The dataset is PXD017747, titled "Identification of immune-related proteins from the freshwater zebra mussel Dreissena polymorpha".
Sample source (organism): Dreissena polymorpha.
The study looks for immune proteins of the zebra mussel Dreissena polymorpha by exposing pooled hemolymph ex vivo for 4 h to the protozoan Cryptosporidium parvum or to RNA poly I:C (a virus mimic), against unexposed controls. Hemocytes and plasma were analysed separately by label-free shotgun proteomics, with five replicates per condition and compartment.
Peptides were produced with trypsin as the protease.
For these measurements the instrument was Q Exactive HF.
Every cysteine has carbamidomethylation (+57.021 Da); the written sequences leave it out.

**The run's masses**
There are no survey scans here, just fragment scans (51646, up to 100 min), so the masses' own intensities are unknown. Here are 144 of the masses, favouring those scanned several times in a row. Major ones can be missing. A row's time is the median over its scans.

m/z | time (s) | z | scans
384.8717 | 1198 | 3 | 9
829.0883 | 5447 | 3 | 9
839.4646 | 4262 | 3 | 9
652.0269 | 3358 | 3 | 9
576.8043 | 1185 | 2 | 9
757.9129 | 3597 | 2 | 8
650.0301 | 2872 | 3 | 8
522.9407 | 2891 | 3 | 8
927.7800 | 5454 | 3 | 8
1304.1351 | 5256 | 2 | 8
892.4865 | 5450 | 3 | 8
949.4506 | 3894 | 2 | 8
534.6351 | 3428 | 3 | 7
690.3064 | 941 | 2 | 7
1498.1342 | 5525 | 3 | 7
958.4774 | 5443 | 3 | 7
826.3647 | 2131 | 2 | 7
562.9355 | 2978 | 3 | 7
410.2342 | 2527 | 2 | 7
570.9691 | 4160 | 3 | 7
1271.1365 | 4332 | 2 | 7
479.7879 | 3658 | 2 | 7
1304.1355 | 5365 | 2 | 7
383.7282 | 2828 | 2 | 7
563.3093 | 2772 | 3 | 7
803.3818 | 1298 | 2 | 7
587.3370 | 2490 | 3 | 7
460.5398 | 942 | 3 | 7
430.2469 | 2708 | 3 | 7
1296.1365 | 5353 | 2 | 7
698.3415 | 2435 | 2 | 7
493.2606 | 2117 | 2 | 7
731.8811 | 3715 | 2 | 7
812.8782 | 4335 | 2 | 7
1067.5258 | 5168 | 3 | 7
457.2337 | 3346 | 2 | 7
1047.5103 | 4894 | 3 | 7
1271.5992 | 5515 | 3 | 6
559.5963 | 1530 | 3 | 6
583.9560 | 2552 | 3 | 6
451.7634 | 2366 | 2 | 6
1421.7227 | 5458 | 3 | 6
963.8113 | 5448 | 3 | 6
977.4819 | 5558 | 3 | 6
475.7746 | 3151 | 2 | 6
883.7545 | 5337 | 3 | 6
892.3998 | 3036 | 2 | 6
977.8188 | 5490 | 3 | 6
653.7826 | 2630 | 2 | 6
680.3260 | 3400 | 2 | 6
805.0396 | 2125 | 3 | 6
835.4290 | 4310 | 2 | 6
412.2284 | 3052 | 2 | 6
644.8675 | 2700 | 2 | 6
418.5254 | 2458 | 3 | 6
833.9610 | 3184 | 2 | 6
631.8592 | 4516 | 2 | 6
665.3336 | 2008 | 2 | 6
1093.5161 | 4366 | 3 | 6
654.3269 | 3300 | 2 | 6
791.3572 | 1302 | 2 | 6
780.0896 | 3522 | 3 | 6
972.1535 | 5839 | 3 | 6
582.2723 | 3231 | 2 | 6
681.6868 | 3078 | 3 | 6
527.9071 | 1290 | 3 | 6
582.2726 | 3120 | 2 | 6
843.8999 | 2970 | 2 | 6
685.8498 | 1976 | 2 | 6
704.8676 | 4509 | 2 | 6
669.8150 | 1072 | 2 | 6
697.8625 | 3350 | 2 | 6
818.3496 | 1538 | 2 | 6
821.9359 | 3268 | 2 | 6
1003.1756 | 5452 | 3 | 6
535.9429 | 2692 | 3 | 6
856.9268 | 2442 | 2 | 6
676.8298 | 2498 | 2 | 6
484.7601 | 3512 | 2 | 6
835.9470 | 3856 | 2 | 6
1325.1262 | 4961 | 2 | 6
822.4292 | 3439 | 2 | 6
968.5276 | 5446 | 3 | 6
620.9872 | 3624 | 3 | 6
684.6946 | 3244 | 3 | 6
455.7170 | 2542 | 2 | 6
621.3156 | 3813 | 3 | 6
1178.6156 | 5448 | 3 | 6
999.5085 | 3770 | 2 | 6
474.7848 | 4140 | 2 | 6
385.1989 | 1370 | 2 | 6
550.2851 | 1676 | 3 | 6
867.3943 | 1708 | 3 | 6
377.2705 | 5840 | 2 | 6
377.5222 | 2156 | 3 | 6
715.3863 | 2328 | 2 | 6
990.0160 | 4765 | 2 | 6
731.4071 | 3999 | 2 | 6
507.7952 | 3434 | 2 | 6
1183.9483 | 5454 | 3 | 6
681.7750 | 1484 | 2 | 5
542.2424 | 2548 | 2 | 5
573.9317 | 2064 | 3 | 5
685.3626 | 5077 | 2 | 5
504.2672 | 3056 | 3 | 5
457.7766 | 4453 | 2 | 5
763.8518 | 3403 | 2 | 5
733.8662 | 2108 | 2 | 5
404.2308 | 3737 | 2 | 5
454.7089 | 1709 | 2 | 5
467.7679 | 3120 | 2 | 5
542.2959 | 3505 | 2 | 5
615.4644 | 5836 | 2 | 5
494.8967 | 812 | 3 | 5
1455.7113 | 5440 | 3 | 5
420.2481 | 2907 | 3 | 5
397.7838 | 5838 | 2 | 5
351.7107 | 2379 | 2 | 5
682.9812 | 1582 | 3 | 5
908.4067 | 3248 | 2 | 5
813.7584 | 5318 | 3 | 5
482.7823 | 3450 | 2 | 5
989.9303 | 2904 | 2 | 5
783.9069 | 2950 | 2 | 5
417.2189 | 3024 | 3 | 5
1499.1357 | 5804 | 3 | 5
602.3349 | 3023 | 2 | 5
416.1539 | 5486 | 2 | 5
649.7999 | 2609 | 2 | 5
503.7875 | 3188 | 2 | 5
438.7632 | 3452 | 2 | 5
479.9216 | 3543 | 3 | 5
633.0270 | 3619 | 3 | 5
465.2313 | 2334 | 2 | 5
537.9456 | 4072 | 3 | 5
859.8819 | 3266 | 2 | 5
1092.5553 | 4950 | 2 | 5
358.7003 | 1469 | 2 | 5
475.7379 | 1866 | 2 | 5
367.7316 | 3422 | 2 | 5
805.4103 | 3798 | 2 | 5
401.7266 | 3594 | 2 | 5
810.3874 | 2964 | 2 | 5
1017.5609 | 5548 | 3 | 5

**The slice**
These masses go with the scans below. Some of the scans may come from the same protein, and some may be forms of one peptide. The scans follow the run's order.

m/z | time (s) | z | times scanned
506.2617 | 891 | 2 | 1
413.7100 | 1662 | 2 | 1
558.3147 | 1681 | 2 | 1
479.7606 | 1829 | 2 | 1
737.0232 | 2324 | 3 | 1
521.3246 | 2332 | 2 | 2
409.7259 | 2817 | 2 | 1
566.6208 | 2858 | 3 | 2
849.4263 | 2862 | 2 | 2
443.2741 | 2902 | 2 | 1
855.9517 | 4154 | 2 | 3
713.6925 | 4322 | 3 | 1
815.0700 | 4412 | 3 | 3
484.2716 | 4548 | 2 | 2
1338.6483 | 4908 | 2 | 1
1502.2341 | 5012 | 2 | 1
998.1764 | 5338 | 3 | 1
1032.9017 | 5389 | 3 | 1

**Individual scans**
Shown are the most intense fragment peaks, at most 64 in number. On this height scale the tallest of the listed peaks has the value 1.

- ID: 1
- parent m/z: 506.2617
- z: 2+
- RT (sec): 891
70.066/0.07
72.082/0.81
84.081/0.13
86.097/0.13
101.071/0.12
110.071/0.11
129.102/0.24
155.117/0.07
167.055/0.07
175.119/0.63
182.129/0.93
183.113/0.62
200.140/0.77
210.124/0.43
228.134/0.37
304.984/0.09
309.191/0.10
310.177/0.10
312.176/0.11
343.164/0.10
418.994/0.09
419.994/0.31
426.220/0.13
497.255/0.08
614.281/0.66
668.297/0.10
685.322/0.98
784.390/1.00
Identified fragments:
* 175.119 = y1
* 312.176 = y2
* 426.220 = y3
* 614.281 = y5
* 685.322 = y6
* 343.164 = y6^2+
* 784.390 = y7
* 228.134 = b2
* 668.297 = y6-NH3
* 210.124 = b2-H2O
* 309.191 = b3-H2O
* 310.177 = b3-NH3
* 101.071 = a1
* 200.140 = a2
* 497.255 = precursor-H2O^2+
* 72.082 = imm V
* 110.071 = imm H
Proposed peptides:
* QVVAGMNHR (confidence 99%)
Source protein: Cystatin domain-containing protein (DPMN_037958, A0A9D4MEI8)

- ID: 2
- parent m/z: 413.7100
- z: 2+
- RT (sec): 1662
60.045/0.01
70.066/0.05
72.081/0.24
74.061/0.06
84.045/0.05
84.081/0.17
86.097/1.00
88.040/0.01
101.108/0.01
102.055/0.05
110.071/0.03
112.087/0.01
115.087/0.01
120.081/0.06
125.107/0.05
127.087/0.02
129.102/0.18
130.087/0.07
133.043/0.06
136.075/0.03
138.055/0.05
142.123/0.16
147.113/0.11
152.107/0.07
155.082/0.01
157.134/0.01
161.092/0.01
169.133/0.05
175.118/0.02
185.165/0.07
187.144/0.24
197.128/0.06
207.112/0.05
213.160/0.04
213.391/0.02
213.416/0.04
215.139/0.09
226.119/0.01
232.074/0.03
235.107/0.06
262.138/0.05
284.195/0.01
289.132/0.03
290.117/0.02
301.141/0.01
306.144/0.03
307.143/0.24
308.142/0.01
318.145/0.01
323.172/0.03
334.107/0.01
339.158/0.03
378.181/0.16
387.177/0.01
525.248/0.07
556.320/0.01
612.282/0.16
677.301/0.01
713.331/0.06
Identified fragments:
* 147.113 = y1
* 307.143 = y2
* 378.181 = y3
* 525.248 = y4
* 612.282 = y5
* 713.331 = y6
* 215.139 = b2
* 129.102 = y1-H2O
* 130.087 = y1-NH3
* 289.132 = y2-H2O
* 290.117 = y2-NH3
* 197.128 = b2-H2O
* 187.144 = a2
* 207.112 = internal SF-CO
* 232.074 = internal AC
* 235.107 = internal SF
* 306.144 = internal SFA
* 60.045 = imm S
* 74.061 = imm T
* 84.081 = imm K-NH3
* 86.097 = imm L/I
* 101.108 = imm K
* 120.081 = imm F
* 133.043 = imm C(cam)
Proposed peptides:
* LTSFACK (confidence 99%)
Source protein: Cystatin domain-containing protein (DPMN_037958, A0A9D4MEI8)

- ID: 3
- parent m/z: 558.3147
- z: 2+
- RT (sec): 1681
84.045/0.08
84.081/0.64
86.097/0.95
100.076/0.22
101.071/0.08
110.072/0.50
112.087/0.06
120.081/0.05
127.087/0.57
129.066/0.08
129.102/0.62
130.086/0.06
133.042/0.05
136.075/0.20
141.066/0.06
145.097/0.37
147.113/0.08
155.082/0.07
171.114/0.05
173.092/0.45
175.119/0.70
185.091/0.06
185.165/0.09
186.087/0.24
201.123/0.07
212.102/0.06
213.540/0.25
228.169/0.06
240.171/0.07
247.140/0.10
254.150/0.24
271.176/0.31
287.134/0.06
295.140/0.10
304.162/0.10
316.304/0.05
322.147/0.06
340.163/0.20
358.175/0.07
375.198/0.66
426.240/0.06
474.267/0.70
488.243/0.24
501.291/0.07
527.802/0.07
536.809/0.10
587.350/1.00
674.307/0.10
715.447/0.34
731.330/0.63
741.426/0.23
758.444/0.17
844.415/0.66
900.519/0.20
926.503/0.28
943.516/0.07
Identified fragments:
* 175.119 = y1
* 304.162 = y2
* 375.198 = y3
* 474.267 = y4
* 587.350 = y5
* 758.444 = y6
* 173.092 = b2
* 358.175 = b4
* 741.426 = b7
* 287.134 = y2-NH3
* 926.503 = y8-NH3
* 155.082 = b2-H2O
* 212.102 = b3-H2O
* 340.163 = b4-H2O
* 145.097 = a2
* 171.114 = internal VA
* 186.087 = internal GQ
* 84.045 = imm E-H2O
* 86.097 = imm L/I
* 101.071 = imm Q
* 112.087 = imm R-NH3
Proposed peptides:
* ATGQK[Carbamyl]LVAER (confidence 90%)
Source protein: glycine--tRNA ligase (DPMN_058679, A0A9D4C2M6)

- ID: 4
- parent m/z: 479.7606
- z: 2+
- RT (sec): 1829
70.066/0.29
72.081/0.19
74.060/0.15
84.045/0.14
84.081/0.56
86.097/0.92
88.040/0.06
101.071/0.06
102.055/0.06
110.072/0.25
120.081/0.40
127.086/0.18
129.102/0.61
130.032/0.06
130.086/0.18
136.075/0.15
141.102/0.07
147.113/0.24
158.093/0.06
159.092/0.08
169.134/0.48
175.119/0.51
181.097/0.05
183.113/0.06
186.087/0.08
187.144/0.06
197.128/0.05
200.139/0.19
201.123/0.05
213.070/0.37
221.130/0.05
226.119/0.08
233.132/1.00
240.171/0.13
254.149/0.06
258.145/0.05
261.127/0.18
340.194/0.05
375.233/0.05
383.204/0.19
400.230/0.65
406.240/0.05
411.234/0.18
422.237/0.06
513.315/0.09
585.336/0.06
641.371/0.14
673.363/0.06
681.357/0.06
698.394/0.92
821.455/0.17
Identified fragments:
* 175.119 = y1
* 400.230 = y3
* 513.315 = y4
* 641.371 = y5
* 698.394 = y6
* 406.240 = y7^2+
* 261.127 = b2
* 158.093 = y1-NH3
* 383.204 = y3-NH3
* 197.128 = b2-CH4SO
* 254.149 = b3-CH4SO
* 233.132 = a2
* 186.087 = internal GQ
* 226.119 = internal PQ
* 70.066 = imm P
* 84.045 = imm Q-NH3
* 86.097 = imm L/I
* 101.071 = imm Q
Proposed peptides:
* M[Oxidation]IGQIPQR (confidence 99%)
Source protein: Uncharacterized protein (DPMN_064730, A0A9D4CCR3)

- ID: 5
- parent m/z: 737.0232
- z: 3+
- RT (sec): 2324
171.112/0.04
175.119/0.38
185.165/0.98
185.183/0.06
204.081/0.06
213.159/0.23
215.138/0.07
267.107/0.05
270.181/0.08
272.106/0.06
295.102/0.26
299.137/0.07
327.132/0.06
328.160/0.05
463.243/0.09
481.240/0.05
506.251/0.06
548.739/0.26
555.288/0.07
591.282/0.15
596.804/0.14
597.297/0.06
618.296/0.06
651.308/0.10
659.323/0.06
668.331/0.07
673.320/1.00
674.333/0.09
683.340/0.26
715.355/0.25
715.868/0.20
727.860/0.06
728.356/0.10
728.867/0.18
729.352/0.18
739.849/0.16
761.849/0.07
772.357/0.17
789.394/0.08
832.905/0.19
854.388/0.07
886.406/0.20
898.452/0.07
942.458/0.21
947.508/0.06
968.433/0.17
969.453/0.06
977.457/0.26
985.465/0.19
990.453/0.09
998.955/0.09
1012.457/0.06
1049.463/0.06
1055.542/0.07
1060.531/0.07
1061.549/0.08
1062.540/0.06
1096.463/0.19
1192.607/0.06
Identified fragments: no ion series assigned
Proposed peptides: no peptide assigned

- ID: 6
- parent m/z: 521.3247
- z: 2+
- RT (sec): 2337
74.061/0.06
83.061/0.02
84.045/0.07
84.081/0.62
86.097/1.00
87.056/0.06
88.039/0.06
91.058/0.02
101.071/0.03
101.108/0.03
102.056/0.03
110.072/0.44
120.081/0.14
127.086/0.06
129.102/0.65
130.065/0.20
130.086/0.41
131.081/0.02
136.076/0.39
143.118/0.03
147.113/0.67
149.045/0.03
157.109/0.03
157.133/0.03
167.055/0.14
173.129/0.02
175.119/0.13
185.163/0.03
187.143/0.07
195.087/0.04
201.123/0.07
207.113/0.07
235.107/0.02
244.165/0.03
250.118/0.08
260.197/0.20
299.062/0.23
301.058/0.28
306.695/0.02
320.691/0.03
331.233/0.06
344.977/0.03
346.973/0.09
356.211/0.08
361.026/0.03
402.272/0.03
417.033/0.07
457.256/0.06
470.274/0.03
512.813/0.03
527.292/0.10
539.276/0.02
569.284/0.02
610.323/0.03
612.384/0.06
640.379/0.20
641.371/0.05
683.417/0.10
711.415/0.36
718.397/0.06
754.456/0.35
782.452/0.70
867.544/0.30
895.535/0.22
Identified fragments:
* 147.113 = y1
* 260.197 = y2
* 331.233 = y3
* 402.272 = y4
* 470.274 = b4
* 527.292 = b5
* 640.379 = b6
* 320.691 = b6^2+
* 711.415 = b7
* 356.211 = b7^2+
* 782.452 = b8
* 895.535 = b9
* 129.102 = y1-H2O
* 130.086 = y1-NH3
* 612.384 = a6
* 683.417 = a7
* 754.456 = a8
* 867.544 = a9
* 512.813 = precursor-NH3^2+
* 84.045 = imm E-H2O
* 84.081 = imm K-NH3
* 86.097 = imm L/I
* 101.108 = imm K
* 102.056 = imm E
Proposed peptides:
* RLAEGLAALK (confidence 99%)
Source protein: Glyoxylate reductase/hydroxypyruvate reductase (DPMN_168423, A0A9D4F1R7)

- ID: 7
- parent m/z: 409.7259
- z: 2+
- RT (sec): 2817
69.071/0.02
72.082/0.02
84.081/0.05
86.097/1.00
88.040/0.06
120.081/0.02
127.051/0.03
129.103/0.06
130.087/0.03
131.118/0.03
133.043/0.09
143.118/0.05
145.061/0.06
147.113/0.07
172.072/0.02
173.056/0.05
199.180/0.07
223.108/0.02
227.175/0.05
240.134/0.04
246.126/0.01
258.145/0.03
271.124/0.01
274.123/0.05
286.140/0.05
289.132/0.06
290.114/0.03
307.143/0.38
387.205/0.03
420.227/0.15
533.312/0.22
Identified fragments:
* 147.113 = y1
* 420.227 = y3
* 533.312 = y4
* 173.056 = b2
* 286.140 = b3
* 129.103 = y1-H2O
* 130.087 = y1-NH3
* 145.061 = a2
* 258.145 = a3
* 199.180 = internal II-CO
* 227.175 = internal II
* 387.205 = internal ISW
* 84.081 = imm K-NH3
* 86.097 = imm L/I
* 88.040 = imm D
Proposed peptides:
* GDIISWK (confidence 85%)
Source protein: Uncharacterized protein (DPMN_124929, A0A9D4JSM0)

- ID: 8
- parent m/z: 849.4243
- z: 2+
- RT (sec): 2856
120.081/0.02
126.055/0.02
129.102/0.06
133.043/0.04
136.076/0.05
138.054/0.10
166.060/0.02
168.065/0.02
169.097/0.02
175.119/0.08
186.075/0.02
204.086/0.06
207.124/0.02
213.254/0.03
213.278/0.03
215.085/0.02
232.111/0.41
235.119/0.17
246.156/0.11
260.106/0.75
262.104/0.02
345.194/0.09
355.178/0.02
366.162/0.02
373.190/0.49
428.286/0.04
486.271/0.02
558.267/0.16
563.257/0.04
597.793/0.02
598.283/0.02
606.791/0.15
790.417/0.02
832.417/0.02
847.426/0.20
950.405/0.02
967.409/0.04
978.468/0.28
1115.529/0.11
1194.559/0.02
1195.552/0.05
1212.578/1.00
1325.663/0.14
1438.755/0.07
Identified fragments:
* 175.119 = y1
* 246.156 = y2
* 847.426 = y8
* 978.468 = y9
* 1115.529 = y10
* 558.267 = y10^2+
* 1212.578 = y11
* 606.791 = y11^2+
* 1325.663 = y12
* 1438.755 = y13
* 260.106 = b2
* 373.190 = b3
* 486.271 = b4
* 1194.559 = y11-H2O
* 1195.552 = y11-NH3
* 597.793 = y11-H2O^2+
* 598.283 = y11-NH3^2+
* 355.178 = b3-H2O
* 133.043 = a1
* 232.111 = a2
* 345.194 = a3
* 207.124 = internal PH-CO
* 235.119 = internal PH
* 366.162 = internal PHM
Proposed peptides:
* CVILPHMGTNTVEAR (confidence 99%)
Source protein: Glyoxylate reductase/hydroxypyruvate reductase (DPMN_168423, A0A9D4F1R7)

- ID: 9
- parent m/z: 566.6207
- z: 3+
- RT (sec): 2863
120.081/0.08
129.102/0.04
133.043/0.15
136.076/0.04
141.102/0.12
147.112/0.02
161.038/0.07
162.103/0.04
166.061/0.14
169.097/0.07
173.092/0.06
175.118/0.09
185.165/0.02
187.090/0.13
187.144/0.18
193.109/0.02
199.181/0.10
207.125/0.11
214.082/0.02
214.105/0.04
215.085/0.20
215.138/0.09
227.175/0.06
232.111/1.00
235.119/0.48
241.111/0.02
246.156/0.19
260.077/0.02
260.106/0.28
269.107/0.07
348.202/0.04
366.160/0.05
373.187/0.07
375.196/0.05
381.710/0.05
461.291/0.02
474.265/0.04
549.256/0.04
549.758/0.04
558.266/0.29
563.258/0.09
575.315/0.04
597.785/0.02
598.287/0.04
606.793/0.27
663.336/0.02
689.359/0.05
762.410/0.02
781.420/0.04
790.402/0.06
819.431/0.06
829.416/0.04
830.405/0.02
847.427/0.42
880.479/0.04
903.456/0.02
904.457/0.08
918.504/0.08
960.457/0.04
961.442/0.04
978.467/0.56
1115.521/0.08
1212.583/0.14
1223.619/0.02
The same neutral mass as scan 8, in a different charge state and at about the same time. Shared peaks include scan 8's y1, y2, y8, y9, y10, y10^2+, y11 and y11^2+.
Identified fragments:
* 175.118 = y1
* 246.156 = y2
* 375.196 = y3
* 474.265 = y4
* 575.315 = y5
* 689.359 = y6
* 790.402 = y7
* 847.427 = y8
* 978.467 = y9
* 1115.521 = y10
* 558.266 = y10^2+
* 1212.583 = y11
* 606.793 = y11^2+
* 663.336 = y12^2+
* 260.106 = b2
* 373.187 = b3
* 829.416 = y8-H2O
* 830.405 = y8-NH3
* 960.457 = y9-H2O
* 961.442 = y9-NH3
* 549.256 = y10-H2O^2+
* 549.758 = y10-NH3^2+
* 597.785 = y11-H2O^2+
* 598.287 = y11-NH3^2+
* 133.043 = a1
* 232.111 = a2
* 199.181 = internal IL-CO
* 207.125 = internal PH-CO
* 227.175 = internal IL
* 235.119 = internal PH
* 241.111 = internal HM-CO
* 269.107 = internal HM
* 348.202 = internal LPH
* 366.160 = internal PHM
* 461.291 = internal ILPH
Proposed peptides:
* CVILPHMGTNTVEAR (confidence 99%)
Source protein: Glyoxylate reductase/hydroxypyruvate reductase (DPMN_168423, A0A9D4F1R7)

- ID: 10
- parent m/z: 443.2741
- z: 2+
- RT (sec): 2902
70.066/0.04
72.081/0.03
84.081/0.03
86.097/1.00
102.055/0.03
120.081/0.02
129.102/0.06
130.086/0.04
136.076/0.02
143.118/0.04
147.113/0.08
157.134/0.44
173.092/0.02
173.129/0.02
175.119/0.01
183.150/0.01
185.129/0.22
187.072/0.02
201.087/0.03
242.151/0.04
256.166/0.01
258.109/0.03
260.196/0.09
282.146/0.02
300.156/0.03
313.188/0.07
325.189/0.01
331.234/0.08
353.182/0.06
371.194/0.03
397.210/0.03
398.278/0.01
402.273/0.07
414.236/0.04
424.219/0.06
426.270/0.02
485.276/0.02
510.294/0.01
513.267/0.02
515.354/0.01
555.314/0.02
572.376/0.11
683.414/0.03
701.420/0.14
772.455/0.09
Relative to scan 6, this peptide measures about 156.10 Da lighter. Recurring here: scan 6's y1, y2, y3 and y4. Moved by the same mass: that scan's b5 to 371.194 (b4 here), b7 to 555.314 (b6 here).
Identified fragments:
* 147.113 = y1
* 260.196 = y2
* 331.234 = y3
* 402.273 = y4
* 515.354 = y5
* 572.376 = y6
* 701.420 = y7
* 772.455 = y8
* 185.129 = b2
* 371.194 = b4
* 555.314 = b6
* 129.102 = y1-H2O
* 130.086 = y1-NH3
* 683.414 = y7-H2O
* 353.182 = b4-H2O
* 157.134 = a2
* 173.092 = internal AE-CO
* 187.072 = internal EG
* 201.087 = internal AE
* 242.151 = internal GLA
* 256.166 = internal LAA
* 258.109 = internal AEG
* 282.146 = internal EGL-H2O
* 300.156 = internal EGL
* 313.188 = internal GLAA
* 84.081 = imm K-NH3
* 86.097 = imm L/I
* 102.055 = imm E
Proposed peptides:
* LAEGLAALK (confidence 99%)
Source protein: Glyoxylate reductase/hydroxypyruvate reductase (DPMN_168423, A0A9D4F1R7)

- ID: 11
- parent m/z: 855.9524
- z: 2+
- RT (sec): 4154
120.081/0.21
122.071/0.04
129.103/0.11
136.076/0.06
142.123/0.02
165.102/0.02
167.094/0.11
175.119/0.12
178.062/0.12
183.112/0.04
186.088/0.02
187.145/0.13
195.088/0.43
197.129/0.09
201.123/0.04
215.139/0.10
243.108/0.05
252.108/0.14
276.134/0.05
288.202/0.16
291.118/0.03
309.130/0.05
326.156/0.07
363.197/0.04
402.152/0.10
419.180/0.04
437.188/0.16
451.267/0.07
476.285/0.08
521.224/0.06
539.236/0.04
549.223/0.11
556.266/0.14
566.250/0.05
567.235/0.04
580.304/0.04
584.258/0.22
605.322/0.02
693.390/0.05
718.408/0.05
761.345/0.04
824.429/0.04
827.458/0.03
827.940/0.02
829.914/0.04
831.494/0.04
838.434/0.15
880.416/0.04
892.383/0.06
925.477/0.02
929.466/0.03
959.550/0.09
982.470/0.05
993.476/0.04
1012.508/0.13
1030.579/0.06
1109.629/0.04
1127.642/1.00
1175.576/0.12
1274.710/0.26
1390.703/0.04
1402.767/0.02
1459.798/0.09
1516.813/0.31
Identified fragments:
* 605.322 = y5
* 718.408 = y6
* 129.103 = y1-H2O
* 120.081 = imm F
Proposed peptides:
* LLFTSK[Carbamyl]MELEIESK (confidence 20%)
* [Carbamyl]-LLFTSKMELEIESK (confidence 5%)
* LLFTSKMELEIESK[Carbamyl] (confidence 5%)
Too few site-determining ions to place the modification firmly.
Source protein: Uncharacterized protein (DPMN_124929, A0A9D4JSM0), if the peptide is right

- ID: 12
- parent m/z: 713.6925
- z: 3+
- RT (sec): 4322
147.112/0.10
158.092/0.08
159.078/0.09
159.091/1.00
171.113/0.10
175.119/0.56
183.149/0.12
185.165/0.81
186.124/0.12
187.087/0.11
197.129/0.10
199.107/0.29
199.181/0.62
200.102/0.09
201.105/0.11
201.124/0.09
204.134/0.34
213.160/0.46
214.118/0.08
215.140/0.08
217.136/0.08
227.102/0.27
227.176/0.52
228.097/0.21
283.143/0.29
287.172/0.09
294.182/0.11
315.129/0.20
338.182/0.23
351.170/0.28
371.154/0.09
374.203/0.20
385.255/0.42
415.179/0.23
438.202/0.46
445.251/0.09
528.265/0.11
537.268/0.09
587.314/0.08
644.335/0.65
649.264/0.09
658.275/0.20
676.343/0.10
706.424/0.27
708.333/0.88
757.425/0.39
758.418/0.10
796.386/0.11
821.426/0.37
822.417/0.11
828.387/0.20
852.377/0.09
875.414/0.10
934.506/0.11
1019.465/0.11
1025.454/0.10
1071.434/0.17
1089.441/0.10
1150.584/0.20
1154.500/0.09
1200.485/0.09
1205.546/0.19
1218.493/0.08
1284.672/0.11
Identified fragments:
* 147.112 = y1
* 204.134 = y2
* 351.170 = y3
* 438.202 = y4
* 537.268 = y5
* 708.333 = y7
* 821.426 = y8
* 934.506 = y9
* 1019.465 = b10
* 1205.546 = b11
* 186.124 = y2-H2O
* 287.172 = y3-CH4SO
* 374.203 = y4-CH4SO
* 587.314 = y6-CH4SO
* 644.335 = y7-CH4SO
* 757.425 = y8-CH4SO
* 1284.672 = y12-CH4SO
* 228.097 = b3-H2O
* 315.129 = b4-H2O
* 415.179 = internal PMW
* 528.265 = internal PMWL
* 159.091 = imm W
Proposed peptides:
* SGTSGSWKPMWLLGNVSM[Oxidation]GK (confidence 90%)
Source protein: Glyoxylate reductase/hydroxypyruvate reductase (DPMN_168423, A0A9D4F1R7)

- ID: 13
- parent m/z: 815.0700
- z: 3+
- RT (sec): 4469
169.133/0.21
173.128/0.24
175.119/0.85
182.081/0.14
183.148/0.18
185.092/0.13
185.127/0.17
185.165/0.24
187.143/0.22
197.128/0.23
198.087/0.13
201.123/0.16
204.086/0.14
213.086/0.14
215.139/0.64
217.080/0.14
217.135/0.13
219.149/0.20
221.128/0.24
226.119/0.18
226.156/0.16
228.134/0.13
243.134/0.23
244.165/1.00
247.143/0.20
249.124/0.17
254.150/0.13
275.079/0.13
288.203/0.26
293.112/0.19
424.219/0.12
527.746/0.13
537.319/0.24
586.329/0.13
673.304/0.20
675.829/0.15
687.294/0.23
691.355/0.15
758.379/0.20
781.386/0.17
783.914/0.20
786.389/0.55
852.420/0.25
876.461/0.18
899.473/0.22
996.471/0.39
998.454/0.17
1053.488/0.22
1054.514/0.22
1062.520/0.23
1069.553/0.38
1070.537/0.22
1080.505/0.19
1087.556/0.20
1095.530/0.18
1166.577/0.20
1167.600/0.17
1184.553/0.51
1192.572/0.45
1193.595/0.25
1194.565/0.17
Identified fragments:
* 996.471 = y8
* 1095.530 = y9
* 1192.572 = y10
* 673.304 = b5
* 786.389 = b6
* 899.473 = b7
* 1087.556 = b9
* 1054.514 = b17^2+
* 1069.553 = b9-H2O
* 1070.537 = b9-NH3
Proposed peptides:
* RTWDNILSTYPVFEQQESTK as its M+1 isotope (confidence 90%)
Source protein: glycine--tRNA ligase (DPMN_058679, A0A9D4C2M6)

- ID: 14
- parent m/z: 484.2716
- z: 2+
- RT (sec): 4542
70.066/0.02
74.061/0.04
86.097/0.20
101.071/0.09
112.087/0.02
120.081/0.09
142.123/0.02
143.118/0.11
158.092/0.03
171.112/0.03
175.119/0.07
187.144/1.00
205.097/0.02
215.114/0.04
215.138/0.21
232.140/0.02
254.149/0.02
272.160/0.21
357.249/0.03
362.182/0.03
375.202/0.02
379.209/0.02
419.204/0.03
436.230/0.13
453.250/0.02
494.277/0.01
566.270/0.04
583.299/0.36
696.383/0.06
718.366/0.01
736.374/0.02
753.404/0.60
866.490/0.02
Identified fragments:
* 175.119 = y1
* 232.140 = y2
* 379.209 = y3
* 436.230 = y4
* 583.299 = y5
* 696.383 = y6
* 753.404 = y7
* 866.490 = y8
* 215.138 = b2
* 272.160 = b3
* 158.092 = y1-NH3
* 215.114 = y2-NH3
* 362.182 = y3-NH3
* 419.204 = y4-NH3
* 566.270 = y5-NH3
* 736.374 = y7-NH3
* 254.149 = b3-H2O
* 74.061 = a1
* 187.144 = a2
* 143.118 = internal LG-CO
* 171.112 = internal LG
* 205.097 = internal FG
* 375.202 = internal GIFG
* 86.097 = imm L/I
* 112.087 = imm R-NH3
* 120.081 = imm F
Proposed peptides:
* TLGIFGFGR (confidence 99%)
Source protein: Glyoxylate reductase/hydroxypyruvate reductase (DPMN_168423, A0A9D4F1R7)

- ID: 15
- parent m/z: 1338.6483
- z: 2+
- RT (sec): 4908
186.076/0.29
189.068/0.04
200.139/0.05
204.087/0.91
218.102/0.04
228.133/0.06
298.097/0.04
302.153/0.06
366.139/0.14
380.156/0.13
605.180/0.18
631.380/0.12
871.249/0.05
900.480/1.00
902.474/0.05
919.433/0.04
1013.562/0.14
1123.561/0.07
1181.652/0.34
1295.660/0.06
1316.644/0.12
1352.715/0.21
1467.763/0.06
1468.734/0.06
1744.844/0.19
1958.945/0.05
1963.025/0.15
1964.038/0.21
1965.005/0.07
Identified fragments:
* 631.380 = y5
* 900.480 = y8
* 1013.562 = y9
* 1181.652 = y11
* 1352.715 = y13
* 1744.844 = y16
* 1958.945 = y18
* 189.068 = b2
* 302.153 = b3
* 200.139 = internal LN-CO
* 228.133 = internal LN
Proposed peptides:
* GMLLNGMDVNYDGNPALPGDELLTR as its M+1 isotope (confidence 85%)
Source protein: Uncharacterized protein (DPMN_064730, A0A9D4CCR3)

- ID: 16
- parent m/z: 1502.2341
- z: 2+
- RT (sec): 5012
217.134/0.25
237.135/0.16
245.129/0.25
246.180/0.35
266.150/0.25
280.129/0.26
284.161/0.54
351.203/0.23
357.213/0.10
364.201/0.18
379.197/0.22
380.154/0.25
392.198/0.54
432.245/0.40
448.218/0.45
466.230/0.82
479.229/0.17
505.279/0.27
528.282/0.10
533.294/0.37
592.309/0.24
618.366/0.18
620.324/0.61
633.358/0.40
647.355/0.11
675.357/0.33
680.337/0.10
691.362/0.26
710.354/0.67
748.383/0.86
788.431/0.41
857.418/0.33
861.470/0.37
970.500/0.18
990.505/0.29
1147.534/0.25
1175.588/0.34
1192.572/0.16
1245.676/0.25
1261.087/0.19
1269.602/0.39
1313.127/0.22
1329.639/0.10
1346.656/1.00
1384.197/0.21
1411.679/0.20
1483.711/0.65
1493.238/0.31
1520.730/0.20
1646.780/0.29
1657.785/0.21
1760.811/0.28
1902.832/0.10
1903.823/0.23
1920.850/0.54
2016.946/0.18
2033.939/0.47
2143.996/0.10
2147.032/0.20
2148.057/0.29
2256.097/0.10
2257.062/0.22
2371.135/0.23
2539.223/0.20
Identified fragments:
* 633.358 = y7
* 748.383 = y8
* 861.470 = y9
* 1245.676 = y12
* 237.135 = b2
* 680.337 = b7
* 2256.097 = b20
* 2371.135 = b21
* 1346.656 = y25-H2O^2+
* 1493.238 = precursor-H2O^2+
Proposed peptides:
* VHGSEGLFCTIN[Deamidated]DVIDREVLDAAGSSLK (confidence 40%)
Source protein: Glyoxylate reductase/hydroxypyruvate reductase (DPMN_168423, A0A9D4F1R7), if the peptide is right

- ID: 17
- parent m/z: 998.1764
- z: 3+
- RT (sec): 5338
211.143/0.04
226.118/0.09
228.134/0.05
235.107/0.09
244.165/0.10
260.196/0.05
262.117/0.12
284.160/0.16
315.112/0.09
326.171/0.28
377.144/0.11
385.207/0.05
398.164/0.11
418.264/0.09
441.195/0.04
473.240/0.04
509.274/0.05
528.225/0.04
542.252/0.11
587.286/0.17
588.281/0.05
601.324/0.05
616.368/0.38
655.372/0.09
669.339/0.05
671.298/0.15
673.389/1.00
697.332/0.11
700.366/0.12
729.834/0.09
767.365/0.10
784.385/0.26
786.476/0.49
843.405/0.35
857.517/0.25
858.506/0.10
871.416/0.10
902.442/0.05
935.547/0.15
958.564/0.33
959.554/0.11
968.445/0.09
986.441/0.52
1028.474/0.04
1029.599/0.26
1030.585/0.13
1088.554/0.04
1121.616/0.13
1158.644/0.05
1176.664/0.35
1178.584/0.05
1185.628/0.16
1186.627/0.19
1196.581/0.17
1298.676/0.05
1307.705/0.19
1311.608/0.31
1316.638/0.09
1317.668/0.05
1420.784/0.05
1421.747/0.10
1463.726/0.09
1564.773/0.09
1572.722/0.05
Identified fragments:
* 260.196 = y2
* 418.264 = y4
* 616.368 = y6
* 673.389 = y7
* 786.476 = y8
* 857.517 = y9
* 958.564 = y10
* 1029.599 = y11
* 1176.664 = y12
* 1307.705 = y13
* 1420.784 = y14
* 284.160 = b3
* 385.207 = b4
* 671.298 = b7
* 784.385 = b8
* 871.416 = b9
* 986.441 = b10
* 1196.581 = b12
* 1311.608 = b13
* 1572.722 = b15
* 655.372 = y7-H2O
* 1158.644 = y12-H2O
* 767.365 = b8-NH3
* 968.445 = b10-H2O
* 1178.584 = b12-H2O
* 211.143 = internal PI
* 228.134 = internal NL
* 262.117 = internal FN
* 326.171 = internal DPI
* 377.144 = internal DFN
* 441.195 = internal DPID
* 473.240 = internal PIDF
* 587.286 = internal PIDFN
* 700.366 = internal PIDFNL
Proposed peptides:
* SPVTGNDISDPIDFNLMFATAIGPTGTLK (confidence 90%)
Source protein: glycine--tRNA ligase (DPMN_058679, A0A9D4C2M6)

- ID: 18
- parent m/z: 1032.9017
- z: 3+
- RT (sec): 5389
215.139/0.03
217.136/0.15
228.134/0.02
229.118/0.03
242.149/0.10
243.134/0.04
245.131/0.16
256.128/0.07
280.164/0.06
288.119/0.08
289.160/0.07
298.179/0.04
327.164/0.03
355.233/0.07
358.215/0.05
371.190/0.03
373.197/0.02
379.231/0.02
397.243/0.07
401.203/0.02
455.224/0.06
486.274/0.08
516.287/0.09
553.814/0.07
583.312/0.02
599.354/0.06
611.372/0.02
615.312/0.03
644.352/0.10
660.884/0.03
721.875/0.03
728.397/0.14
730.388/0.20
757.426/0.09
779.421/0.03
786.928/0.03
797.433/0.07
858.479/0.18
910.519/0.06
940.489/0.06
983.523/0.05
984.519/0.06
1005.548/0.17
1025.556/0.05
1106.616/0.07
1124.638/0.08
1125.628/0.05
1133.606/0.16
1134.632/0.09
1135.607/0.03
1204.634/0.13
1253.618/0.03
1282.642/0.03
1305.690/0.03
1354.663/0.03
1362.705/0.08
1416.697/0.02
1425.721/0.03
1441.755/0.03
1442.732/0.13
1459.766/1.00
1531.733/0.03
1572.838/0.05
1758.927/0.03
Identified fragments:
* 289.160 = y2
* 516.287 = y4
* 644.352 = y5
* 757.426 = y6
* 858.479 = y7
* 1005.548 = y8
* 1133.606 = y9
* 1204.634 = y10
* 1305.690 = y11
* 1362.705 = y12
* 1459.766 = y13
* 730.388 = y13^2+
* 1572.838 = y14
* 786.928 = y14^2+
* 1758.927 = y16
* 245.131 = b2
* 358.215 = b3
* 486.274 = b4
* 599.354 = b5
* 728.397 = b6
* 1025.556 = b9
* 1124.638 = b10
* 1441.755 = y13-H2O
* 1442.732 = y13-NH3
* 721.875 = y13-NH3^2+
* 1106.616 = b10-H2O
* 217.136 = a2
* 215.139 = internal LT
* 228.134 = internal NL
* 242.149 = internal LQ
* 243.134 = internal LE
* 256.128 = internal PGT
* 288.119 = internal TGE
* 327.164 = internal PGTA
* 355.233 = internal ILQ
* 371.190 = internal QLE
* 397.243 = internal PVTV
* 401.203 = internal LTGE
* 455.224 = internal PGTAQ
* 611.372 = internal PVTVLT
Proposed peptides:
* MILQLEPVTVLTGELPGTAQFTLQNLNR (confidence 99%)
Source protein: Uncharacterized protein (DPMN_064730, A0A9D4CCR3)

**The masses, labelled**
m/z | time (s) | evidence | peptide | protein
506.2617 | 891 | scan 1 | QVVAGMNHR | Cystatin domain-containing protein (A0A9D4MEI8)
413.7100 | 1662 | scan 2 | LTSFACK | Cystatin domain-containing protein (A0A9D4MEI8)
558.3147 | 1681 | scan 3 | ATGQK[Carbamyl]LVAER | glycine--tRNA ligase (A0A9D4C2M6)
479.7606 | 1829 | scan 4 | M[Oxidation]IGQIPQR | Uncharacterized protein (A0A9D4CCR3)
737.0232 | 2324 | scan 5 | no label | -
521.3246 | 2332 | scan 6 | RLAEGLAALK | Glyoxylate reductase/hydroxypyruvate reductase (A0A9D4F1R7)
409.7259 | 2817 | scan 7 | GDIISWK | Uncharacterized protein (A0A9D4JSM0)
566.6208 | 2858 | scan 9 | CVILPHMGTNTVEAR | Glyoxylate reductase/hydroxypyruvate reductase (A0A9D4F1R7)
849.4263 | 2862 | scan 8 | CVILPHMGTNTVEAR | Glyoxylate reductase/hydroxypyruvate reductase (A0A9D4F1R7)
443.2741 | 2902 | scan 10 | LAEGLAALK | Glyoxylate reductase/hydroxypyruvate reductase (A0A9D4F1R7)
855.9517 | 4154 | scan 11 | LLFTSK[Carbamyl]MELEIESK (only a guess) | Uncharacterized protein (A0A9D4JSM0), if the peptide is right
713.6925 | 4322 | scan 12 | SGTSGSWKPMWLLGNVSM[Oxidation]GK | Glyoxylate reductase/hydroxypyruvate reductase (A0A9D4F1R7)
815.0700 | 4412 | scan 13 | RTWDNILSTYPVFEQQESTK as its M+1 isotope | glycine--tRNA ligase (A0A9D4C2M6)
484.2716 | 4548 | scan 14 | TLGIFGFGR | Glyoxylate reductase/hydroxypyruvate reductase (A0A9D4F1R7)
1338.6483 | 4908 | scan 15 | GMLLNGMDVNYDGNPALPGDELLTR as its M+1 isotope | Uncharacterized protein (A0A9D4CCR3)
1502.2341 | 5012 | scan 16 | VHGSEGLFCTIN[Deamidated]DVIDREVLDAAGSSLK (only a guess) | Glyoxylate reductase/hydroxypyruvate reductase (A0A9D4F1R7), if the peptide is right
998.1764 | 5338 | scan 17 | SPVTGNDISDPIDFNLMFATAIGPTGTLK | glycine--tRNA ligase (A0A9D4C2M6)
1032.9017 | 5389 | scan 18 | MILQLEPVTVLTGELPGTAQFTLQNLNR | Uncharacterized protein (A0A9D4CCR3)

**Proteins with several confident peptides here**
- Scans 1 and 2: 2 peptides of Cystatin domain-containing protein (DPMN_037958, A0A9D4MEI8). These scans cover residues 80-88 and 114-120 of its 123 residues.
- Scans 3, 13 and 17: 3 peptides of glycine--tRNA ligase (DPMN_058679, A0A9D4C2M6). These scans cover residues 75-103, 286-295 and 537-556 of its 556 residues.
- Scans 4, 15 and 18: 3 peptides of Uncharacterized protein (DPMN_064730, A0A9D4CCR3). These scans cover residues 104-131, 165-172 and 194-218 of its 392 residues.
- Scans 6, 8, 9, 10, 12 and 14: 5 peptides of Glyoxylate reductase/hydroxypyruvate reductase (DPMN_168423, A0A9D4F1R7). These scans cover residues 120-158 and 281-295 of its 311 residues. Scan 16 may belong here too.